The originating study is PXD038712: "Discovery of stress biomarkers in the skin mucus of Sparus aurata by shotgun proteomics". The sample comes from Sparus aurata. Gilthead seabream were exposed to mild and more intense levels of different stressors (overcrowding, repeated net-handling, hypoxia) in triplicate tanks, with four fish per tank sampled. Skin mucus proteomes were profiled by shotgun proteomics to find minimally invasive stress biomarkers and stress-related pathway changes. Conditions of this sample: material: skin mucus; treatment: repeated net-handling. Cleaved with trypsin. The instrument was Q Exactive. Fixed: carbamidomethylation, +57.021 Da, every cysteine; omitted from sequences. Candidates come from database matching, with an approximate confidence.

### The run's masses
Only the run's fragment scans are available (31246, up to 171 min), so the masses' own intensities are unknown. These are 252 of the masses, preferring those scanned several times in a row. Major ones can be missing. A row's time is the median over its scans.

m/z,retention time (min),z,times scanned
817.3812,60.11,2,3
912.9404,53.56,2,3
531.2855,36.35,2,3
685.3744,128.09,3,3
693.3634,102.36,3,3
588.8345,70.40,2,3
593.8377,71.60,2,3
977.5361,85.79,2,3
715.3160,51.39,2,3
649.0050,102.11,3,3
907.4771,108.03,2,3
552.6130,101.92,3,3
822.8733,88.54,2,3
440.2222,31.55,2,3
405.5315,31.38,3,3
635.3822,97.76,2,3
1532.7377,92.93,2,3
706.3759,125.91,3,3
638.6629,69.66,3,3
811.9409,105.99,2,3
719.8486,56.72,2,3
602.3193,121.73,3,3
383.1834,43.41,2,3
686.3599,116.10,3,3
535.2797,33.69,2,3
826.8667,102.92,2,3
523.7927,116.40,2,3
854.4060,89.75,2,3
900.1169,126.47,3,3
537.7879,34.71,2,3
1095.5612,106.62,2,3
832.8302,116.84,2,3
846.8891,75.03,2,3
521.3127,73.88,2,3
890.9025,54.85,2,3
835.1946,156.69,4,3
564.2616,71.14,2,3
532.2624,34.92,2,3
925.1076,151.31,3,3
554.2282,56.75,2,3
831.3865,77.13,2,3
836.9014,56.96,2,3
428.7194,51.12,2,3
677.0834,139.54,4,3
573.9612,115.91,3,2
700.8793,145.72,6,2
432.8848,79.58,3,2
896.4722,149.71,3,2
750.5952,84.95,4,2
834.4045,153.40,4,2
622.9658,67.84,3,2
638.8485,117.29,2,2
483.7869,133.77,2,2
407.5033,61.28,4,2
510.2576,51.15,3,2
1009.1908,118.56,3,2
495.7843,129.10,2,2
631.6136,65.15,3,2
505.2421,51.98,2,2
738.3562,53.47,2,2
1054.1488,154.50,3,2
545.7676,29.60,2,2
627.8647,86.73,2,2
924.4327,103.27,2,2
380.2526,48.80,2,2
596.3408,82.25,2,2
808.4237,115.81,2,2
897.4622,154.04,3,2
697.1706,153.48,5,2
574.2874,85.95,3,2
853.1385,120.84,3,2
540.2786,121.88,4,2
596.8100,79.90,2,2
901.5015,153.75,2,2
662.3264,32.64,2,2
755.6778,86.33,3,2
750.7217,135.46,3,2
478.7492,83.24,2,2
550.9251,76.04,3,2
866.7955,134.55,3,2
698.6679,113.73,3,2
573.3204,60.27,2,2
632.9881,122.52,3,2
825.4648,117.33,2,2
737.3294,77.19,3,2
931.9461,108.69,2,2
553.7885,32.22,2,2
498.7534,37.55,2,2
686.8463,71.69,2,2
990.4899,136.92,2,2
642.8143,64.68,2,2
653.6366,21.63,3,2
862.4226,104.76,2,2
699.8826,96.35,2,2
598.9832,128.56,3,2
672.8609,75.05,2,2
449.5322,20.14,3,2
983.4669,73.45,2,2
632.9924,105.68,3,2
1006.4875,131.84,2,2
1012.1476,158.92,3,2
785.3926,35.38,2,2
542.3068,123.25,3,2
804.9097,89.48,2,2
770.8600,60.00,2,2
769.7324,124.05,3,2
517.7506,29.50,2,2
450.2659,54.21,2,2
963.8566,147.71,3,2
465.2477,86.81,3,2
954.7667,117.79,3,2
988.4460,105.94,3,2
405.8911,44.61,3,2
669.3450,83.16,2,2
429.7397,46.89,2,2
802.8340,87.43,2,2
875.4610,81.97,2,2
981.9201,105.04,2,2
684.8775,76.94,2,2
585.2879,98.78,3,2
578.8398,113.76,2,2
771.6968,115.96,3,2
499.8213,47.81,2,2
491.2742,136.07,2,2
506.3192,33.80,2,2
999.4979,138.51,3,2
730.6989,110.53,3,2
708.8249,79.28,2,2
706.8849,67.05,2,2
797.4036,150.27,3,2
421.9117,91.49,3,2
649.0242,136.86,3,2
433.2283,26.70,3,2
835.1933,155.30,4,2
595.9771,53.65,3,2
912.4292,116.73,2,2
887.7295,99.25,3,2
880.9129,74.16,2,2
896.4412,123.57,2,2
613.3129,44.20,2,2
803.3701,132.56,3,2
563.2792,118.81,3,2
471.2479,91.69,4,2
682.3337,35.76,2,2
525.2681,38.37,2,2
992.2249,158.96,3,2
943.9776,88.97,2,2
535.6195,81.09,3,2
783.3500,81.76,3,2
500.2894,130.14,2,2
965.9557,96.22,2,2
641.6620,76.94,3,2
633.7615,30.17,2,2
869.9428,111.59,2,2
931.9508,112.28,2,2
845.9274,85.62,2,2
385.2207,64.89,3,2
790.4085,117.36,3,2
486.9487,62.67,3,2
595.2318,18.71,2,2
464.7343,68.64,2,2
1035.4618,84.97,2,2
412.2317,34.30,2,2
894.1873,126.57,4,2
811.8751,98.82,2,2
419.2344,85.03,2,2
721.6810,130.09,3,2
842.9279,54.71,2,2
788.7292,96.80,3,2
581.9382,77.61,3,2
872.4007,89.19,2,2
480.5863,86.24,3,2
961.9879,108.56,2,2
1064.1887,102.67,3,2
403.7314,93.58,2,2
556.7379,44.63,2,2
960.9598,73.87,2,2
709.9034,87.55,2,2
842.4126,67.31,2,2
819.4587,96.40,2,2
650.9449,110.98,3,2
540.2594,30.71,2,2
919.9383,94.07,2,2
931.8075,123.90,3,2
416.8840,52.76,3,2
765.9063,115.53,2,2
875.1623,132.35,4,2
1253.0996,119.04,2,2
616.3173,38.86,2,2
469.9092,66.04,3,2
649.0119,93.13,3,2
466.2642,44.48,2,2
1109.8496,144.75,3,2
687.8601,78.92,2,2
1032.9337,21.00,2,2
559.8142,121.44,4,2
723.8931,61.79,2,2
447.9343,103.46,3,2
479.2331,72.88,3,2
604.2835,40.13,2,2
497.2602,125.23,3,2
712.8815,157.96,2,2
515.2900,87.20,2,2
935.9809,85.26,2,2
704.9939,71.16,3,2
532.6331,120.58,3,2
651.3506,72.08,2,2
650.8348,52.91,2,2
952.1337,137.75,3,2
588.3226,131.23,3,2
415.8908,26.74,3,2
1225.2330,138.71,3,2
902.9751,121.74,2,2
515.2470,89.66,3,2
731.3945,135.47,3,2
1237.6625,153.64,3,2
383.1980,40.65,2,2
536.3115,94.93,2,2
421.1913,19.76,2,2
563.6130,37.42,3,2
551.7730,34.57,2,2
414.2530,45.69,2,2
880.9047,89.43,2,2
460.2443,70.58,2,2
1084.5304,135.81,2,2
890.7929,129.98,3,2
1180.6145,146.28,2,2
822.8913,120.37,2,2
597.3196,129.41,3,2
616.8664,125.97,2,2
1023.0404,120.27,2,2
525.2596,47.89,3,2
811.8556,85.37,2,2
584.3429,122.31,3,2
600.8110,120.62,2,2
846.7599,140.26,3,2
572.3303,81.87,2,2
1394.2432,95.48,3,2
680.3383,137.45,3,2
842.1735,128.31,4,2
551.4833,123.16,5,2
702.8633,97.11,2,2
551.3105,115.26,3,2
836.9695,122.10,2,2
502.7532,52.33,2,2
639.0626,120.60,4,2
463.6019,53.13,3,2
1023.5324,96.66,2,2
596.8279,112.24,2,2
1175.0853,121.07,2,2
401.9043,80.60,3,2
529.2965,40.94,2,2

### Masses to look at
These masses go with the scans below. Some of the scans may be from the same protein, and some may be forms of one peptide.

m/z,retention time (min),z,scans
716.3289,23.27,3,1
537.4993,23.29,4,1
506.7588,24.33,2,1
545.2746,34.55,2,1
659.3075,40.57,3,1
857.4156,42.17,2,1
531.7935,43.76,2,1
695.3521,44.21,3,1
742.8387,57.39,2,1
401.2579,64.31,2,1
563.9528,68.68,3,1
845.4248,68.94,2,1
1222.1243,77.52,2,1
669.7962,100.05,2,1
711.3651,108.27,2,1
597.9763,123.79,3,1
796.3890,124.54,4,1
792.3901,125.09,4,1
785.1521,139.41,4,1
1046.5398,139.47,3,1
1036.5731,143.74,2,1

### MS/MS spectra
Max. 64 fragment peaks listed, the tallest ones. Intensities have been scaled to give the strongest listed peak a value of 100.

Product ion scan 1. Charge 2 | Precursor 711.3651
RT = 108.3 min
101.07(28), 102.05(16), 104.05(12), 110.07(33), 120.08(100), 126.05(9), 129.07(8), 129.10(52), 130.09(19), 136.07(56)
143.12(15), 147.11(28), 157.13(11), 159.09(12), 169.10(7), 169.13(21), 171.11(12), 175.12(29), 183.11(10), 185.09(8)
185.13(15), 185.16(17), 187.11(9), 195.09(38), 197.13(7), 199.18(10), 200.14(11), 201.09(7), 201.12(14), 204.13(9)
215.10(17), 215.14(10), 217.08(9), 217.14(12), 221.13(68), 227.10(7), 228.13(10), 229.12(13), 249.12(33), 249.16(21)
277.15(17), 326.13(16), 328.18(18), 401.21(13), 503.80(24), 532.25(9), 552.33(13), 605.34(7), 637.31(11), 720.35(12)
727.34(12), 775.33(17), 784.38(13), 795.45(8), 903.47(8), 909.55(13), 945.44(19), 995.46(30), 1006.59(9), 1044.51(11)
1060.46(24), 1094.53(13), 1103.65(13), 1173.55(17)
Assigned peaks: 147.11 = y1 +K; 995.46 = y8; 1094.53 = y9 +V; 215.10 = b2 +VD; 328.18 = b3 +L; 129.10 = y1-H2O; 130.09 = y1-NH3; 187.11 = a2; 102.05 = immonium E; 120.08 = immonium F
Likeliest peptide: VDLVDENFTELK (90%)
From: Ubiquitin-conjugating enzyme E2 K (UBE2K, A0A671X7D8)

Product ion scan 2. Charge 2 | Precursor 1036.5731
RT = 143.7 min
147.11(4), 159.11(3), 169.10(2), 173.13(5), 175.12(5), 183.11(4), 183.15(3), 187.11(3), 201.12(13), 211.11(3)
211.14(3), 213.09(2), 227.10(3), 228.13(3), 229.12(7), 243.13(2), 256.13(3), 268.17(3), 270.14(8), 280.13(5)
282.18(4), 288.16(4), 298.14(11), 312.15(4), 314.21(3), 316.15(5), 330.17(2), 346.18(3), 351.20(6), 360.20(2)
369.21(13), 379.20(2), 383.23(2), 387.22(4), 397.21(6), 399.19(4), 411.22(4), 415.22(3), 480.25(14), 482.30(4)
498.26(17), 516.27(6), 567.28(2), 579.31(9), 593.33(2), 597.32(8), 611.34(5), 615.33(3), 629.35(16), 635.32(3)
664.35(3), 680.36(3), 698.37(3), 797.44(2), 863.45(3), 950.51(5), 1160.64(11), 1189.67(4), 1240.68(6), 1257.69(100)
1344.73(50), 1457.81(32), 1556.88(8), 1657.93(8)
Assigned peaks: 175.12 = y1 +R; 360.20 = y3 +GQ; 635.32 = y5 +FQ; 950.51 = y8 +TTL; 1160.64 = y10 +PI; 1257.69 = y11 +P; 629.35 = y11^2+; 1344.73 = y12 +S; 1457.81 = y13 +L; 1556.88 = y14 +V; 1657.93 = y15 +T; 229.12 = b2 +EV; 316.15 = b3 +S; 415.22 = b4 +V; 516.27 = b5 +T; 615.33 = b6 +V; 664.35 = y12-NH3^2+; 211.11 = b2-H2O; 298.14 = b3-H2O; 397.21 = b4-H2O; 498.26 = b5-H2O; 597.32 = b6-H2O; 797.44 = b8-H2O; 201.12 = a2; 288.16 = a3; 387.22 = a4; 159.11 = internal VS-CO; 169.10 = internal VS-H2O; 183.15 = internal PI-CO; 187.11 = internal VS; 211.14 = internal PI; 314.21 = internal TVL
Likeliest peptide: EVSVTVLSPPITTLFQGQR (50%); alternatively EVSVTVISPPITTLFQGQR (50%)
From: a variant or close relative of von Willebrand factor A domain-containing protein 5A-like (LOC115566878, A0A671W736)

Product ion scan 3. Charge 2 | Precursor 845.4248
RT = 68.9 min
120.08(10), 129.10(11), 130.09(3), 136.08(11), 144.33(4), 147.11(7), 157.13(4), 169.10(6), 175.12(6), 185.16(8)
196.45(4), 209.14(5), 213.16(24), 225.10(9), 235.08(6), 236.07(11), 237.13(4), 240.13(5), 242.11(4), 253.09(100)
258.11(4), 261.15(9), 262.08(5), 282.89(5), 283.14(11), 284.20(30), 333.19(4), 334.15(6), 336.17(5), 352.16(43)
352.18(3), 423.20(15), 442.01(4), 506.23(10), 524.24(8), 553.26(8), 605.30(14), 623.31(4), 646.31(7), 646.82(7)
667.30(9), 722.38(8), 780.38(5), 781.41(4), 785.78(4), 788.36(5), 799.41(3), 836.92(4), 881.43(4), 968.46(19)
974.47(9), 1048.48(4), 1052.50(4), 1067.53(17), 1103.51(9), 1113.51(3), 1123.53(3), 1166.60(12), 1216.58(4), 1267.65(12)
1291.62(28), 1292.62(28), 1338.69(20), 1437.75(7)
Assigned peaks: 147.11 = y1 +K; 261.15 = y2 +N; 553.26 = y4 +YE; 667.30 = y5 +N; 780.38 = y6 +L; 881.43 = y7 +T; 968.46 = y8 +S; 1067.53 = y9 +V; 1166.60 = y10 +V; 1267.65 = y11 +T; 1338.69 = y12 +A; 1437.75 = y13 +V; 253.09 = b2 +DH; 352.16 = b3 +V; 423.20 = b4 +A; 524.24 = b5 +T; 623.31 = b6 +V; 722.38 = b7 +V; 129.10 = y1-H2O; 130.09 = y1-NH3; 235.08 = b2-H2O; 334.15 = b3-H2O; 506.23 = b5-H2O; 605.30 = b6-H2O; 225.10 = a2; 209.14 = internal HV-CO; 237.13 = internal HV; 136.08 = immonium Y
Likeliest peptide: DHVATVVSTLNYENK (99%)
From: von Willebrand factor A domain-containing protein 5A-like (LOC115566878, A0A671W736)

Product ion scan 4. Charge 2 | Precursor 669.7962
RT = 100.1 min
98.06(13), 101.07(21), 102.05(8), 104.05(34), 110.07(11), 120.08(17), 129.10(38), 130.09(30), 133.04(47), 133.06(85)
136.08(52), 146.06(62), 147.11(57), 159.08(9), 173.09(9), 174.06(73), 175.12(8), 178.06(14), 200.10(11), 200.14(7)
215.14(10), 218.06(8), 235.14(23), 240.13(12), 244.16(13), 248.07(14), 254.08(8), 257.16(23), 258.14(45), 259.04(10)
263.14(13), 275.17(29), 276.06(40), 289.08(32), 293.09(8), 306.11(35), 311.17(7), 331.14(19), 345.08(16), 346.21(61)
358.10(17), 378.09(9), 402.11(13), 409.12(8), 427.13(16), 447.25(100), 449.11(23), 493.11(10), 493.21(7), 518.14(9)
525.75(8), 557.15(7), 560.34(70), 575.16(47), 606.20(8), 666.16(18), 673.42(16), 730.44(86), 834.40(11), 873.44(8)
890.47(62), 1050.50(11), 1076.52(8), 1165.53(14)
Assigned peaks: 147.11 = y1 +K; 275.17 = y2 +Q; 346.21 = y3 +A; 447.25 = y4 +T; 560.34 = y5 +L; 673.42 = y6 +L; 730.44 = y7 +G; 890.47 = y8 +C; 1050.50 = y9 +C; 525.75 = y9^2+; 1165.53 = y10 +D; 174.06 = b1 +(ac)-M; 289.08 = b2 +D; 449.11 = b3 +C; 666.16 = b5 +CG; 129.10 = y1-H2O; 130.09 = y1-NH3; 257.16 = y2-H2O; 258.14 = y2-NH3; 873.44 = y8-NH3; 146.06 = a1; 173.09 = internal TA; 200.10 = internal AQ; 215.14 = internal LT; 218.06 = internal CG; 248.07 = internal DC-CO; 276.06 = internal DC; 331.14 = internal CGL; 378.09 = internal CCG; 493.11 = internal DCCG; 101.07 = immonium Q; 104.05 = immonium M; 133.04 = immonium C(cam)
Likeliest peptide: (ac)-MDCCGLLTAQK (99%)
From: von Willebrand factor A domain-containing protein 5A-like (LOC115566878, A0A671W736)

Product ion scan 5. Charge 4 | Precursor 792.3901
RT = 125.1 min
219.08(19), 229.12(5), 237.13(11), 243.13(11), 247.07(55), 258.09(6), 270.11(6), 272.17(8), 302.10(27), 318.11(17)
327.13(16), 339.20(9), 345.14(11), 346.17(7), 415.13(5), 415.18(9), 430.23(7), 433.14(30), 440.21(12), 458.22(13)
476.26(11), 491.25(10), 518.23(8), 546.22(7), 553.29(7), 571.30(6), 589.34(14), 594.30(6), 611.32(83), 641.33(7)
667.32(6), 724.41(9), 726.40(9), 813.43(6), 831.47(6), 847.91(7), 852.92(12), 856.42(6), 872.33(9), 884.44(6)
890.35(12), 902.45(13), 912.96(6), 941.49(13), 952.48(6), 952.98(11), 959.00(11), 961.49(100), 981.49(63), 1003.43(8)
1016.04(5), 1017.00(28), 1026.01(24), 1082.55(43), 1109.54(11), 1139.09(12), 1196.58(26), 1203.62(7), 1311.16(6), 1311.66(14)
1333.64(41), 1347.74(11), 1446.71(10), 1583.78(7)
Assigned peaks: 272.17 = y2 +PR; 611.32 = y5 +PNQ; 724.41 = y6 +I; 884.44 = y7 +C; 981.49 = y8 +P; 491.25 = y8^2+; 1109.54 = y9 +Q; 1196.58 = y10 +S; 1333.64 = y11 +H; 667.32 = y11^2+; 1446.71 = y12 +I; 856.42 = y14^2+ +QH; 912.96 = y15^2+ +L; 961.49 = y16^2+ +P; 641.33 = y16^3+; 1026.01 = y17^2+ +E; 1082.55 = y18^2+ +L; 1139.09 = y19^2+ +I; 1203.62 = y20^2+ +E; 1311.16 = y23^2+ +GGT; 247.07 = b2 +MD; 318.11 = b3 +A; 433.14 = b4 +D; 546.22 = b5 +L; 890.35 = b9; 1003.43 = b10 +I; 594.30 = y5-NH3; 847.91 = y14-NH3^2+; 952.48 = y16-H2O^2+; 952.98 = y16-NH3^2+; 1017.00 = y17-H2O^2+; 415.13 = b4-H2O; 872.33 = b9-H2O; 219.08 = a2; 518.23 = a5; 229.12 = internal DL; 243.13 = internal EI; 258.09 = internal PC; 302.10 = internal DAD; 339.20 = internal PLQ; 345.14 = internal GGTE; 415.18 = internal DADL; 476.26 = internal PLQH; 589.34 = internal PLQHI; 726.40 = internal PLQHIH; 1311.66 = y23^2+ M+1
Likeliest peptide: MDADLGGTEILEPLQHIHSQPCIPNQPR (99%)
From: von Willebrand factor A domain-containing protein 5A-like (LOC115566878, A0A671W736)

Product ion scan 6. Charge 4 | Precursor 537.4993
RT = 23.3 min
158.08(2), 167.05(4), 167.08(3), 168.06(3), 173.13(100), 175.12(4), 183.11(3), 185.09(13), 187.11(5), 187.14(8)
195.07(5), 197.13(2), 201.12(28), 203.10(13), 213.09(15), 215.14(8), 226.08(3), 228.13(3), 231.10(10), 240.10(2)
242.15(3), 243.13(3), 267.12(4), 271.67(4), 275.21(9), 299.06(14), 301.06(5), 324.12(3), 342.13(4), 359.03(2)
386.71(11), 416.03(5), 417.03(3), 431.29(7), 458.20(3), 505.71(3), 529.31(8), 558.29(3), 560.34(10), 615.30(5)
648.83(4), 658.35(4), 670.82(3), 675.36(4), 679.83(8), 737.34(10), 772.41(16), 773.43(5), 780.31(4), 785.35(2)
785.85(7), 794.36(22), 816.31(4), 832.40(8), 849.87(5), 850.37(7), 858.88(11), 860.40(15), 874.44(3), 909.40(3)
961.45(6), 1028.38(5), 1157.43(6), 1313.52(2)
Assigned peaks: 275.21 = y2 +KK; 431.29 = y4 +GV; 560.34 = y5 +E; 675.36 = y6 +D; 772.41 = y7 +P; 386.71 = y7^2+; 615.30 = y11^2+; 679.83 = y12^2+ +E; 737.34 = y13^2+ +D; 794.36 = y14^2+ +N; 858.88 = y15^2+ +E; 909.40 = y16^2+ +T; 201.12 = b2 +SL; 271.67 = y5-H2O^2+; 670.82 = y12-H2O^2+; 785.35 = y14-H2O^2+; 785.85 = y14-NH3^2+; 849.87 = y15-H2O^2+; 850.37 = y15-NH3^2+; 183.11 = b2-H2O; 173.13 = a2; 185.09 = internal PD-CO; 203.10 = internal ET-CO; 213.09 = internal PD; 215.14 = internal LE-CO; 231.10 = internal ET; 243.13 = internal LE; 324.12 = internal EPD-H2O; 342.13 = internal EPD; 458.20 = internal EDRG
Likeliest peptide: SLETENDEDRGEPDEGVKK (99%)
From: von Willebrand factor A domain-containing protein 5A-like (LOC115566878, A0A671W736)

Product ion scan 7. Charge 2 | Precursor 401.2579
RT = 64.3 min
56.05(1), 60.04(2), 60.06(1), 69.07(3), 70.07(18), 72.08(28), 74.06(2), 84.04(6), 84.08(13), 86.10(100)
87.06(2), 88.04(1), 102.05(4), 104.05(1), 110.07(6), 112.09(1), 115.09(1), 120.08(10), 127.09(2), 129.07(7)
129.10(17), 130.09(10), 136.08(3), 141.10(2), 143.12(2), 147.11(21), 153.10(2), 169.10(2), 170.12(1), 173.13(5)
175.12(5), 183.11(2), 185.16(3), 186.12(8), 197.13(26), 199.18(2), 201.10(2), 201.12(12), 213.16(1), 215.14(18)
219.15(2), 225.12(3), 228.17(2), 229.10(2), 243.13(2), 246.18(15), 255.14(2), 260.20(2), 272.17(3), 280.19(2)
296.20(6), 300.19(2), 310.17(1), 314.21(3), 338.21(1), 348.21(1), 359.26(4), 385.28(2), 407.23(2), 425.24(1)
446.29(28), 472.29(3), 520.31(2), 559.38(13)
Assigned peaks: 147.11 = y1 +K; 246.18 = y2 +V; 359.26 = y3 +L; 446.29 = y4 +S; 559.38 = y5 +I; 280.19 = y5^2+; 243.13 = b2 +EI; 129.10 = y1-H2O; 130.09 = y1-NH3; 228.17 = y2-H2O; 225.12 = b2-H2O; 338.21 = b3-H2O; 425.24 = b4-H2O; 102.05 = a1; 215.14 = a2; 173.13 = internal IS-CO; 183.11 = internal IS-H2O; 185.16 = internal LV-CO; 201.12 = internal IS; 213.16 = internal LV; 296.20 = internal IIS-H2O; 300.19 = internal SLV; 314.21 = internal IIS; 60.04 = immonium S; 72.08 = immonium V; 84.04 = immonium E-H2O; 84.08 = immonium K-NH3; 86.10 = immonium L/I
Likeliest peptide: EIISLVK (95%)
From: a variant or close relative of von Willebrand factor A domain-containing protein 5A-like (LOC115566878, A0A671W736)

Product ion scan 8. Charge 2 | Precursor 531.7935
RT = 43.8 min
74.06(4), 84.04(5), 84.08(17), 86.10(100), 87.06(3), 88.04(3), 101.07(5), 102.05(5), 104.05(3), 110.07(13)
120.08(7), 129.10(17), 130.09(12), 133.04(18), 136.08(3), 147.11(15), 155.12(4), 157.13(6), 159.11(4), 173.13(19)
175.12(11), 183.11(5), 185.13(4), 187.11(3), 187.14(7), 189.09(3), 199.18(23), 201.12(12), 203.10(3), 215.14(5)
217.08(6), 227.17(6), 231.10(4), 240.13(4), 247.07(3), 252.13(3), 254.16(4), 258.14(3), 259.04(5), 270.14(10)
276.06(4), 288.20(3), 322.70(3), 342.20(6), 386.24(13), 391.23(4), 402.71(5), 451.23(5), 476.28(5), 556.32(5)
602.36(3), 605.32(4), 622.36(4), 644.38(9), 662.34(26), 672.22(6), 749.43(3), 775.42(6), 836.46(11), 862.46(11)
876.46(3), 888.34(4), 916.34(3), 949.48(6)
Assigned peaks: 175.12 = y1 +R; 288.20 = y2 +L; 476.28 = y4 +ST; 605.32 = y5 +E; 662.34 = y6 +G; 775.42 = y7 +L; 862.46 = y8 +S; 201.12 = b2 +LS; 183.11 = b2-H2O; 270.14 = b3-H2O; 173.13 = a2; 187.14 = internal TL-CO; 189.09 = internal ST; 215.14 = internal TL; 217.08 = internal ES; 240.13 = internal SLG-H2O; 258.14 = internal SLG; 74.06 = immonium T; 84.04 = immonium E-H2O; 86.10 = immonium L/I; 102.05 = immonium E
Likeliest peptide: LSSLGESTLR (99%)
From: SNF2 related chromatin remodeling ATPase 5 (SMARCA1, A0A671UXN3)

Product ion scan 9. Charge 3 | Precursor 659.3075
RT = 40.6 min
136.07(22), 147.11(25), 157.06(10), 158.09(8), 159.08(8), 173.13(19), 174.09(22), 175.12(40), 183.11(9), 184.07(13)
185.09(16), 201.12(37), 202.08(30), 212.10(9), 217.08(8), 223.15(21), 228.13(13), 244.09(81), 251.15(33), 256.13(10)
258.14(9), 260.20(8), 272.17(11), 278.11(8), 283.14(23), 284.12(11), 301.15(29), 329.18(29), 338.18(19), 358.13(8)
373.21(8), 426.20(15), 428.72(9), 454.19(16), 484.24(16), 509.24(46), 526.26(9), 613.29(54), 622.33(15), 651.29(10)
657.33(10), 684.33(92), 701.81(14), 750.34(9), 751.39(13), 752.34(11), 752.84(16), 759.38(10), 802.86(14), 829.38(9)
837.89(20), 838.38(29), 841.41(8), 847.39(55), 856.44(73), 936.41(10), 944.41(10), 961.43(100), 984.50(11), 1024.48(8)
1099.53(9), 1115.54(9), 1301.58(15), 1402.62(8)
Assigned peaks: 175.12 = y1 +R; 338.18 = y2 +Y; 509.24 = y4 +GN; 622.33 = y5 +I; 759.38 = y6 +H; 856.44 = y7 +P; 428.72 = y7^2+; 984.50 = y8 +Q; 1099.53 = y9 +D; 1301.58 = y11 +SD; 651.29 = y11^2+; 1402.62 = y12 +T; 701.81 = y12^2+; 752.34 = y13^2+ +T; 802.86 = y14^2+ +T; 838.38 = y15^2+ +A; 202.08 = b2 +NS; 301.15 = b3 +V; 158.09 = y1-NH3; 484.24 = y8-NH3^2+; 829.38 = y15-H2O^2+; 184.07 = b2-H2O; 283.14 = b3-H2O; 284.12 = b3-NH3; 174.09 = a2; 258.14 = internal SVA; 373.21 = internal VATT; 136.07 = immonium Y; 752.84 = y13^2+ M+1
Likeliest peptide: NSVATTTSDDQPHIGNYR (99%)
From: MAP/microtubule affinity-regulating kinase 3 (MARK2, A0A671TQI2)
Looks chimeric with: TGSRPGTPSIDSASTSSTLR (3+, m/z 660.00): 159.08 = b2; 657.33 = b7; 751.39 = y7; 841.41 = b9; 1024.48 = y10

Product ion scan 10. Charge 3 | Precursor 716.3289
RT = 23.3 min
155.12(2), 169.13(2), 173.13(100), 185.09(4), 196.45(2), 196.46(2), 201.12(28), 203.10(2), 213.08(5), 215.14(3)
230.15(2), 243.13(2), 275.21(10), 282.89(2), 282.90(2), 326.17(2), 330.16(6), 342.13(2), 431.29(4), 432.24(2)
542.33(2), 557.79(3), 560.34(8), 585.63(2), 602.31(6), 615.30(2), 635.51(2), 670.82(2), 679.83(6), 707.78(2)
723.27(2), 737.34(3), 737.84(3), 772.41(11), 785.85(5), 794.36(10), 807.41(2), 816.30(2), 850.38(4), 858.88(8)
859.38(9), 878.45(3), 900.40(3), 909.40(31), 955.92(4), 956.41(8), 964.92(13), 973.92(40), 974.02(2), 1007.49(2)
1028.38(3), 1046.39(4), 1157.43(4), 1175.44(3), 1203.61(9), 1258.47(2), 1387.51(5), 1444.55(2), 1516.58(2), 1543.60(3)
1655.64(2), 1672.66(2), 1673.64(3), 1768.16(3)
Same neutral mass as scan 6, in a different charge state and at about the same time. Shared peaks include that scan's y5, y7, y11^2+, y12^2+, y13^2+, y14^2+, y15^2+ and y16^2+.
Assigned peaks: 275.21 = y2 +KK; 431.29 = y4 +GV; 560.34 = y5 +E; 772.41 = y7 +PD; 557.79 = y10^2+ +RGE; 615.30 = y11^2+ +D; 679.83 = y12^2+ +E; 737.34 = y13^2+ +D; 794.36 = y14^2+ +N; 858.88 = y15^2+ +E; 909.40 = y16^2+ +T; 973.92 = y17^2+ +E; 201.12 = b2 +SL; 330.16 = b3 +E; 542.33 = y5-H2O; 670.82 = y12-H2O^2+; 785.85 = y14-NH3^2+; 850.38 = y15-NH3^2+; 900.40 = y16-H2O^2+; 964.92 = y17-H2O^2+; 173.13 = a2; 185.09 = internal PD-CO; 213.08 = internal PD; 215.14 = internal LE-CO; 243.13 = internal LE; 342.13 = internal EPD; 737.84 = y13^2+ M+1; 859.38 = y15^2+ M+1
Likeliest peptide: SLETENDEDRGEPDEGVKK (99%)
From: von Willebrand factor A domain-containing protein 5A-like (LOC115566878, A0A671W736)
Looks chimeric with: TKPVEAAGSSTGSIK (2+, m/z 716.89): 230.15 = b2; 807.41 = y9; 878.45 = y10; 1007.49 = y11; 1203.61 = y13

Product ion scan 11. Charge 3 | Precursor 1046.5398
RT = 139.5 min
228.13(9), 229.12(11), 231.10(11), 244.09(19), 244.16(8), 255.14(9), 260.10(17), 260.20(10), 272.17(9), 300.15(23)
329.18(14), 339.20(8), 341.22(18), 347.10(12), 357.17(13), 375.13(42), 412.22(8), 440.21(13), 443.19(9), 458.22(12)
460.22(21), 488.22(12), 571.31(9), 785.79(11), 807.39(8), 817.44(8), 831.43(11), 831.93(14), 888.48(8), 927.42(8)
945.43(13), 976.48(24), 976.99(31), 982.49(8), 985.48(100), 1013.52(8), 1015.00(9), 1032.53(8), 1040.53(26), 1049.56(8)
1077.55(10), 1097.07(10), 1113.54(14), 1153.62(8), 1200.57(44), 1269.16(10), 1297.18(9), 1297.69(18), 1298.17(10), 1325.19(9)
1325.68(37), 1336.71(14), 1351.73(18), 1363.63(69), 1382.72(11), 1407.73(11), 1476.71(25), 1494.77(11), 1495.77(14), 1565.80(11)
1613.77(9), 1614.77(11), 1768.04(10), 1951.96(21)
Assigned peaks: 272.17 = y2 +PR; 985.48 = y8; 1113.54 = y9 +Q; 1200.57 = y10 +S; 1363.63 = y11 +Y; 1476.71 = y12 +I; 1613.77 = y13 +H; 807.39 = y13^2+; 1951.96 = y16 +PLQ; 976.48 = y16^2+; 1040.53 = y17^2+ +K; 1097.07 = y18^2+ +L; 1153.62 = y19^2+ +I; 1297.18 = y22^2+ +GTE; 1325.68 = y23^2+ +G; 260.10 = b3 +MGA; 375.13 = b4 +D; 488.22 = b5 +L; 945.43 = b10; 831.43 = b16^2+; 255.14 = y2-NH3; 1494.77 = y27-H2O^2+; 927.42 = b10-H2O; 460.22 = a5; 228.13 = internal LGG; 229.12 = internal DL; 231.10 = internal TE; 244.09 = internal GAD; 300.15 = internal ADL; 329.18 = internal ITN; 339.20 = internal PLQ; 357.17 = internal GADL; 831.93 = b16^2+ M+1; 976.99 = y16^2+ M+1; 1297.69 = y22^2+ M+1; 1614.77 = y13 M+1
Likeliest peptide: MGADLGGTEILKPLQHIYSQPCITNQPR (90%)
From: a variant or close relative of von Willebrand factor A domain-containing protein 5A-like (LOC115566878, A0A671W736)

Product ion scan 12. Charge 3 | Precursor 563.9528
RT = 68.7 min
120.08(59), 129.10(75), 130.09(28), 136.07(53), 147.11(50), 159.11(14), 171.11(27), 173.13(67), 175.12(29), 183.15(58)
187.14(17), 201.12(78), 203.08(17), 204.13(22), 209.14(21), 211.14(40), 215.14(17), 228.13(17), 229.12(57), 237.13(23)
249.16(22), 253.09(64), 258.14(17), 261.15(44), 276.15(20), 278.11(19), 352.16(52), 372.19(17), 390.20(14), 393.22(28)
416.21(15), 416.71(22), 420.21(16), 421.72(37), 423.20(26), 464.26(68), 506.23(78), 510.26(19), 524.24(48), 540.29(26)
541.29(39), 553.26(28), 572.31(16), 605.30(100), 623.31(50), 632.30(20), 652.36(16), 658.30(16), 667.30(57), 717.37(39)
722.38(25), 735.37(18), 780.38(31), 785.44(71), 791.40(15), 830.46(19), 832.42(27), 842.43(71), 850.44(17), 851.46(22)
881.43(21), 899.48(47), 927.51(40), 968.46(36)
Same neutral mass as scan 3, in a different charge state and at about the same time. Recurring here: that scan's b7, y1, y2, y4, y5, y6, y7 and y8.
Assigned peaks: 147.11 = y1 +K; 261.15 = y2 +N; 390.20 = y3 +E; 553.26 = y4 +Y; 667.30 = y5 +N; 780.38 = y6 +L; 881.43 = y7 +T; 968.46 = y8 +S; 253.09 = b2 +DH; 352.16 = b3 +V; 423.20 = b4 +A; 524.24 = b5 +T; 623.31 = b6 +V; 722.38 = b7 +V; 129.10 = y1-H2O; 130.09 = y1-NH3; 372.19 = y3-H2O; 506.23 = b5-H2O; 605.30 = b6-H2O; 791.40 = b8-H2O; 416.21 = internal STLN; 136.07 = immonium Y
Likeliest peptide: DHVATVVSTLNYENK (99%)
From: von Willebrand factor A domain-containing protein 5A-like (LOC115566878, A0A671W736)

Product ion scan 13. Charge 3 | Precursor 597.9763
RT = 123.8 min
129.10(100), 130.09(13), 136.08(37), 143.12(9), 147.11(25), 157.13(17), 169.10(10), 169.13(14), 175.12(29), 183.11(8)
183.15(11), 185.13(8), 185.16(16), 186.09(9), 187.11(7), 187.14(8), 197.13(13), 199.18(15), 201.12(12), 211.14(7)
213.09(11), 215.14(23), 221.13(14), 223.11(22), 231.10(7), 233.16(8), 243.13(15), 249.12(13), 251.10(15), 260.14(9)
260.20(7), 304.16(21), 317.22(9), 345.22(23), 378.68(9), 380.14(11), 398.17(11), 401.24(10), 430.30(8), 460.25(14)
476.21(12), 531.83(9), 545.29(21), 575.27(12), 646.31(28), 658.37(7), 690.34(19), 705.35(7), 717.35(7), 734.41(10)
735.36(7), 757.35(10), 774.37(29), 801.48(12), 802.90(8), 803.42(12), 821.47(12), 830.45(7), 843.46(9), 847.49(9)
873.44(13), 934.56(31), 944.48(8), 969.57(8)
Assigned peaks: 175.12 = y1 +R; 345.22 = y3 +GL; 460.25 = y4 +D; 575.27 = y5 +D; 646.31 = y6 +A; 774.37 = y7 +Q; 873.44 = y8 +V; 944.48 = y9 +A; 243.13 = b2 +LE; 735.36 = b6; 757.35 = y7-NH3; 378.68 = y7-H2O^2+; 717.35 = b6-H2O; 215.14 = a2; 136.08 = immonium Y
Likeliest peptide: LEYVTELAVQADDGLR (99%)
From: von Willebrand factor A domain-containing protein 5A-like (LOC115566878, A0A671W736)
Looks chimeric with: MKLDYILGLK (2+, m/z 597.35): 147.11 = y1; 260.14 = b2; 260.20 = y2; 317.22 = y3; 430.30 = y4; 821.47 = y7; 934.56 = y8

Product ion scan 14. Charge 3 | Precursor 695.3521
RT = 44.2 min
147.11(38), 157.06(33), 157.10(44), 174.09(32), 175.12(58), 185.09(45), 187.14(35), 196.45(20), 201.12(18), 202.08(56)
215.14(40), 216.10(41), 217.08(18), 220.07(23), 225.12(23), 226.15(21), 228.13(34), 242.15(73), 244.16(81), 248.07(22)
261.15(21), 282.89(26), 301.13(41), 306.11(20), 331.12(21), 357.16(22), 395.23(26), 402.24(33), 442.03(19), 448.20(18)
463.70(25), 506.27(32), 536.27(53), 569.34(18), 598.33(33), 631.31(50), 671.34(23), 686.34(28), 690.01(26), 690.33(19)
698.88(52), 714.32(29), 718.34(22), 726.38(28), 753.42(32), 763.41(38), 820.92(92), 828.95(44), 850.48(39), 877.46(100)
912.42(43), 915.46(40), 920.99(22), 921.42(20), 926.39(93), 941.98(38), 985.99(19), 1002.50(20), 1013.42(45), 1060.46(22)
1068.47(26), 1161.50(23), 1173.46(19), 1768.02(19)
Assigned peaks: 175.12 = y1 +R; 402.24 = y3 +VQ; 506.27 = y9^2+; 698.88 = y13^2+; 763.41 = y14^2+ +E; 820.92 = y15^2+ +D; 877.46 = y16^2+ +L; 941.98 = y17^2+ +E; 202.08 = b2 +NS; 331.12 = b3 +E; 174.09 = a2
Likeliest peptide: NSELDESGIKPRPGSDVQR (90%)
From: MAP/microtubule affinity-regulating kinase 3 (MARK2, A0A671TQI2)

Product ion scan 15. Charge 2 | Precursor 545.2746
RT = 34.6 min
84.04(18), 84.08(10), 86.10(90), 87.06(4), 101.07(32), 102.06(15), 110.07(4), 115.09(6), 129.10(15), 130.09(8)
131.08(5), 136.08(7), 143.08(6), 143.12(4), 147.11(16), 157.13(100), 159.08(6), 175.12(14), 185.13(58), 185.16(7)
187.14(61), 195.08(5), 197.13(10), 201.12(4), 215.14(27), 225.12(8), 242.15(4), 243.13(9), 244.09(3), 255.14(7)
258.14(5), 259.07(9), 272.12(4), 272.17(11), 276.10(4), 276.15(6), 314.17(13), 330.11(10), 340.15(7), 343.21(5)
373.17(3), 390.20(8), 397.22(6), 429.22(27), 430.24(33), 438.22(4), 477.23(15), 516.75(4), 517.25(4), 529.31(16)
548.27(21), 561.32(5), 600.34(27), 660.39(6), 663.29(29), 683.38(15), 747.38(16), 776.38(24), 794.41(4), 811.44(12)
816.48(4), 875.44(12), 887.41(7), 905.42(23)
Assigned peaks: 147.11 = y1 +K; 276.15 = y2 +E; 390.20 = y3 +N; 477.23 = y4 +S; 548.27 = y5 +A; 663.29 = y6 +D; 776.38 = y7 +L; 905.42 = y8 +E; 185.13 = b2 +AL; 314.17 = b3 +E; 129.10 = y1-H2O; 130.09 = y1-NH3; 258.14 = y2-H2O; 373.17 = y3-NH3; 887.41 = y8-H2O; 157.13 = a2; 131.08 = internal AS-CO; 159.08 = internal AS; 225.12 = internal LE-H2O; 243.13 = internal LE; 244.09 = internal NE; 84.04 = immonium E-H2O; 84.08 = immonium K-NH3; 86.10 = immonium L/I; 87.06 = immonium N; 102.06 = immonium E
Likeliest peptide: ALELDASNEK (99%)
From: peptidylprolyl isomerase (FKBP4, A0A671VQE1)
Looks chimeric with: TLQM(ox)AVSAPR (2+, m/z 545.29): 175.12 = y1; 215.14 = b2; 272.17 = y2; 343.21 = y3; 430.24 = y4; 529.31 = y5; 600.34 = y6; 747.38 = y7; 875.44 = y8

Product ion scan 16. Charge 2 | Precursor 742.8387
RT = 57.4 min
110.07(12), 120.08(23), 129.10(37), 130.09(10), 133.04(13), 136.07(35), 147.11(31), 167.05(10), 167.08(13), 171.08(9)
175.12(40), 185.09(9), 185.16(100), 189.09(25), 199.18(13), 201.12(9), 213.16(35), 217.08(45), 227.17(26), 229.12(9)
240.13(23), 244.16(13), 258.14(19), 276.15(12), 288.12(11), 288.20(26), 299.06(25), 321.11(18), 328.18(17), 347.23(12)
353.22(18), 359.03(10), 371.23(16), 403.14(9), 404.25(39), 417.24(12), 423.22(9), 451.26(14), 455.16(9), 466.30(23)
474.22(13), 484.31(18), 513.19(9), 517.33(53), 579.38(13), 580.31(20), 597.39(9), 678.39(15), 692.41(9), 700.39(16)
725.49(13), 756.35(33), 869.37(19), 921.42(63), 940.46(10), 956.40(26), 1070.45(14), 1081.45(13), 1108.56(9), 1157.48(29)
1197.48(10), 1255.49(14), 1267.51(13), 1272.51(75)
Assigned peaks: 175.12 = y1 +R; 288.20 = y2 +L; 417.24 = y3 +E; 580.31 = y4 +Y; 956.40 = y7 +SCE; 1070.45 = y8 +N; 1157.48 = y9 +S; 1272.51 = y10 +D; 213.16 = b2 +VL; 328.18 = b3 +D; 1255.49 = y10-NH3; 185.16 = a2; 133.04 = immonium C(cam); 136.07 = immonium Y
Likeliest peptide: VLDSNSCEYELR (99%)
From: MAP/microtubule affinity-regulating kinase 3 (MARK2, A0A671TQI2)
Looks chimeric with: SEADCPEEDYLR (2+, m/z 742.30): 217.08 = b2; 288.12 = b3; 403.14 = b4; 451.26 = y3; 921.42 = y7; 1081.45 = y8; 1267.51 = y10

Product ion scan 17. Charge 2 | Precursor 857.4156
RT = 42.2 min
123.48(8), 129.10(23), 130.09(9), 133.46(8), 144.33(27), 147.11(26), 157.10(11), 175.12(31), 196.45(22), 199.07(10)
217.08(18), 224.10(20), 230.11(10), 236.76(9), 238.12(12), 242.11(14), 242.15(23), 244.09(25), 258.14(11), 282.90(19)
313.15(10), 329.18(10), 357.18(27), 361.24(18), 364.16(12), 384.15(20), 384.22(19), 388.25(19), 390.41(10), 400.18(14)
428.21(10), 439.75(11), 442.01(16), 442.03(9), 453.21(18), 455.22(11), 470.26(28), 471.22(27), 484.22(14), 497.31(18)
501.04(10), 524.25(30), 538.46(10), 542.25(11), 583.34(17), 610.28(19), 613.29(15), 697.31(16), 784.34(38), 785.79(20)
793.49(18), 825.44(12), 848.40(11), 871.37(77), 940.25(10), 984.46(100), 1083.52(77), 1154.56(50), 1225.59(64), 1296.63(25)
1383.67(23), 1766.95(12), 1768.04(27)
Assigned peaks: 175.12 = y1 +R; 610.28 = y6; 697.31 = y7 +S; 784.34 = y8 +S; 871.37 = y9 +S; 984.46 = y10 +L; 1083.52 = y11 +V; 1154.56 = y12 +A; 1225.59 = y13 +A; 1296.63 = y14 +A; 1383.67 = y15 +S; 484.22 = y10-NH3^2+; 242.11 = b3-H2O; 313.15 = b4-H2O; 400.18 = b5-H2O; 471.22 = b6-H2O; 542.25 = b7-H2O; 825.44 = b10-H2O; 848.40 = precursor-H2O^2+; 230.11 = internal ASA; 242.15 = internal AAV
Likeliest peptide: ASTASAAAVLSSSSSSSSR (99%)
From: MAP/microtubule affinity-regulating kinase 3 (MARK2, A0A671TQI2)

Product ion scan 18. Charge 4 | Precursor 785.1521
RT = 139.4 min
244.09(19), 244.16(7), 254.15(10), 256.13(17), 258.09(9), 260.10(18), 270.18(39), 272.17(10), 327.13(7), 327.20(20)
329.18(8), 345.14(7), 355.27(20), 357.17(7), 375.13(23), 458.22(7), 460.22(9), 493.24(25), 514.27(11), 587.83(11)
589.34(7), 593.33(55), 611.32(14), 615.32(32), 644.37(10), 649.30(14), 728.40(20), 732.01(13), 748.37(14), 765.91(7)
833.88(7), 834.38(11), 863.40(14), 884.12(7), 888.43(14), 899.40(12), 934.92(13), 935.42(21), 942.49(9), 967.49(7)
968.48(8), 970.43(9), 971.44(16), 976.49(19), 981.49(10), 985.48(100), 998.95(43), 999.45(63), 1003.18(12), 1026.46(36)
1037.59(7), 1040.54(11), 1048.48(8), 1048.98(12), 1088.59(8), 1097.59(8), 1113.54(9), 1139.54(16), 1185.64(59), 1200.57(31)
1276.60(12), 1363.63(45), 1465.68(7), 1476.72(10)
Same neutral mass as scan 11, at another charge and at about the same time. Recurring here: scan 11's y2, y8, y9, y10, y11, y12, y16^2+ and y17^2+.
Assigned peaks: 272.17 = y2 +PR; 514.27 = y4 +NQ; 615.32 = y5 +T; 728.40 = y6 +I; 888.43 = y7 +C; 985.48 = y8 +P; 493.24 = y8^2+; 1113.54 = y9 +Q; 1200.57 = y10 +S; 1363.63 = y11 +Y; 1476.72 = y12 +I; 976.49 = y16^2+; 1040.54 = y17^2+ +K; 884.12 = y23^3+; 260.10 = b3 +MGA; 375.13 = b4 +D; 244.09 = internal GAD; 329.18 = internal ITN; 345.14 = internal GGTE; 355.27 = internal ILK; 357.17 = internal GADL; 589.34 = internal PLQHI
Likeliest peptide: MGADLGGTEILKPLQHIYSQPCITNQPR (99%)
From: a variant or close relative of von Willebrand factor A domain-containing protein 5A-like (LOC115566878, A0A671W736)

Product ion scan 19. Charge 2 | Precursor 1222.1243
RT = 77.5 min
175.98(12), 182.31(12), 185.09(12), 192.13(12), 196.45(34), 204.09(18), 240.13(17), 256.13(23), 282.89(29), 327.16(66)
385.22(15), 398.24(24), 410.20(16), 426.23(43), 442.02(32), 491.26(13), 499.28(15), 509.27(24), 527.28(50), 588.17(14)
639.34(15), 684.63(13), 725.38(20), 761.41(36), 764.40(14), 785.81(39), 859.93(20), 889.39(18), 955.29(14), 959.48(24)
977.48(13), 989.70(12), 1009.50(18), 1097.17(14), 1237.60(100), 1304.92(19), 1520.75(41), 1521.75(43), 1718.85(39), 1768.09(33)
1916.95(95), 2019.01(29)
Assigned peaks: 761.41 = y7; 977.48 = y9 +TN(deam); 1237.60 = y11 +PY; 1520.75 = y14 +PSV; 1718.85 = y16 +PT; 859.93 = y16^2+; 1916.95 = y18 +PT; 1009.50 = y19^2+ +T; 185.09 = b2 +SP; 256.13 = b3 +A; 327.16 = b4 +A; 426.23 = b5 +V; 527.28 = b6 +T; 725.38 = b8 +PT; 385.22 = y3-H2O; 959.48 = y9-H2O; 509.27 = b6-H2O; 398.24 = a5; 499.28 = a6; 240.13 = internal PAA; 1521.75 = y14 M+1
Likeliest peptide: SPAAVTPTPTPSVPYTN(deam)GTTVQQK (90%)
From: Eukaryotic translation elongation factor 1 delta b (guanine nucleotide exchange protein) (EEF1D, A0A671VTI6)

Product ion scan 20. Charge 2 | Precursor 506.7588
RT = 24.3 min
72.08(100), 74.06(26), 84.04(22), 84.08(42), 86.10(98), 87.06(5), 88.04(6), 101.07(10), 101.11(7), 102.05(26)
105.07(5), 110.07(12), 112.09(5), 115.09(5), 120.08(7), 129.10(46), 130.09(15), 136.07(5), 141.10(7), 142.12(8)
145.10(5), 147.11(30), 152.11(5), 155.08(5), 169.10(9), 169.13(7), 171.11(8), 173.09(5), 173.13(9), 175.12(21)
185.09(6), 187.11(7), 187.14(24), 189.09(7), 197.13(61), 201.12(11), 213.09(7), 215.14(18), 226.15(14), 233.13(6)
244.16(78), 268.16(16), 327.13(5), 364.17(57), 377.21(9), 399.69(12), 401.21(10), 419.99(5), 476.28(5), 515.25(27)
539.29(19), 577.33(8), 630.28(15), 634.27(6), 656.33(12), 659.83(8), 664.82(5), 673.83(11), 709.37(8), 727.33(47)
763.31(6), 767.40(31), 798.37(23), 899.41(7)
Assigned peaks: 175.12 = y1 +R; 401.21 = y3 +PE; 515.25 = y4 +N; 630.28 = y5 +D; 727.33 = y6 +P; 364.17 = y6^2+; 798.37 = y7 +A; 399.69 = y7^2+; 899.41 = y8 +T; 215.14 = b2 +LT; 197.13 = b2-H2O; 268.16 = b3-H2O; 187.14 = a2; 327.13 = internal PDN; 74.06 = immonium T; 84.04 = immonium E-H2O; 86.10 = immonium L/I; 87.06 = immonium N; 88.04 = immonium D; 102.05 = immonium E; 112.09 = immonium R-NH3
Likeliest peptide: LTAPDNPER (99%)
From: Tripartite motif containing 35-28 (trim35-28, A0A671WH86)

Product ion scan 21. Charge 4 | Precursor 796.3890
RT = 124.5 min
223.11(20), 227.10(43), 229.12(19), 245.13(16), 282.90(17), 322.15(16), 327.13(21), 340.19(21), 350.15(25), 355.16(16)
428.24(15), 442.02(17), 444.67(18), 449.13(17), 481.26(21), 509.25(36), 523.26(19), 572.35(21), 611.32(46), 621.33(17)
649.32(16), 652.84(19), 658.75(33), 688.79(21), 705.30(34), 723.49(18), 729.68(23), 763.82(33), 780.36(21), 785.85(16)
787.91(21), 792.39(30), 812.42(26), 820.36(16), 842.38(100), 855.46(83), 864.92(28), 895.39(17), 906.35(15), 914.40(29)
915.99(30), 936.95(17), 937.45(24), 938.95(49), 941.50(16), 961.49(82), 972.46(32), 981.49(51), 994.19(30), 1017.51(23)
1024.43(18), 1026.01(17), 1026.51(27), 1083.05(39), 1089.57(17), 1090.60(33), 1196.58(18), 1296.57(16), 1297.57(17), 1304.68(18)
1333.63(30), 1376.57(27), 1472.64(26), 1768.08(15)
Compared with scan 5, the neutral mass is about 16.00 Da heavier. The peaks in common include scan 5's y5, y8, y10, y11, y16^2+ and y17^2+. Shifted by that mass: scan 5's b4 to 449.13, b9 to 906.35.
Assigned peaks: 611.32 = y5; 981.49 = y8 +PCI; 1196.58 = y10 +SQ; 1333.63 = y11 +H; 792.39 = y13^2+ +HI; 961.49 = y16^2+ +PLQ; 1026.01 = y17^2+ +E; 449.13 = b4; 906.35 = b9; 1026.51 = y17^2+ M+1
Likeliest peptide: M(ox)DADLGGTEILEPLQHIHSQPCIPNQPR (90%)
From: von Willebrand factor A domain-containing protein 5A-like (LOC115566878, A0A671W736)

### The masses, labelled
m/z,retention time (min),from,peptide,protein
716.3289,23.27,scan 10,SLETENDEDRGEPDEGVKK,von Willebrand factor A domain-containing protein 5A-like (A0A671W736)
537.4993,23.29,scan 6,SLETENDEDRGEPDEGVKK,von Willebrand factor A domain-containing protein 5A-like (A0A671W736)
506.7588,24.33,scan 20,LTAPDNPER,trim35-28
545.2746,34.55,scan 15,ALELDASNEK,FKBP4
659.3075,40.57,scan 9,NSVATTTSDDQPHIGNYR,MARK2
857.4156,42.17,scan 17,ASTASAAAVLSSSSSSSSR,MARK2
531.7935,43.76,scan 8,LSSLGESTLR,SMARCA1
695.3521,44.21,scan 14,NSELDESGIKPRPGSDVQR,MARK2
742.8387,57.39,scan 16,VLDSNSCEYELR,MARK2
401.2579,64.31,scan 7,EIISLVK,a variant or close relative of von Willebrand factor A domain-containing protein 5A-like (A0A671W736)
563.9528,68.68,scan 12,DHVATVVSTLNYENK,von Willebrand factor A domain-containing protein 5A-like (A0A671W736)
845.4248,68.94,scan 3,DHVATVVSTLNYENK,von Willebrand factor A domain-containing protein 5A-like (A0A671W736)
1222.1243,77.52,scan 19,SPAAVTPTPTPSVPYTN(deam)GTTVQQK,EEF1D
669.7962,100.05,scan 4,(ac)-MDCCGLLTAQK,von Willebrand factor A domain-containing protein 5A-like (A0A671W736)
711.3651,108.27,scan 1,VDLVDENFTELK,UBE2K
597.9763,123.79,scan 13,LEYVTELAVQADDGLR,von Willebrand factor A domain-containing protein 5A-like (A0A671W736)
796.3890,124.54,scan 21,M(ox)DADLGGTEILEPLQHIHSQPCIPNQPR,von Willebrand factor A domain-containing protein 5A-like (A0A671W736)
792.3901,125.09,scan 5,MDADLGGTEILEPLQHIHSQPCIPNQPR,von Willebrand factor A domain-containing protein 5A-like (A0A671W736)
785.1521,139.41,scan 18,MGADLGGTEILKPLQHIYSQPCITNQPR,a variant or close relative of von Willebrand factor A domain-containing protein 5A-like (A0A671W736)
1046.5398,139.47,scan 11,MGADLGGTEILKPLQHIYSQPCITNQPR,a variant or close relative of von Willebrand factor A domain-containing protein 5A-like (A0A671W736)
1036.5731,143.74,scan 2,EVSVTVLSPPITTLFQGQR (I or L uncertain),a variant or close relative of von Willebrand factor A domain-containing protein 5A-like (A0A671W736)

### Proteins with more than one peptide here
- Scans 2, 3, 4, 5, 6, 7, 10, 11, 12, 13, 18 and 21: 8 peptides of von Willebrand factor A domain-containing protein 5A-like (LOC115566878, A0A671W736) or of its close relatives.
- Scans 9, 14, 16 and 17: 4 peptides of MAP/microtubule affinity-regulating kinase 3 (MARK2, A0A671TQI2). These scans cover residues 32-49, 360-378, 482-500 and 715-726 of its 786 residues.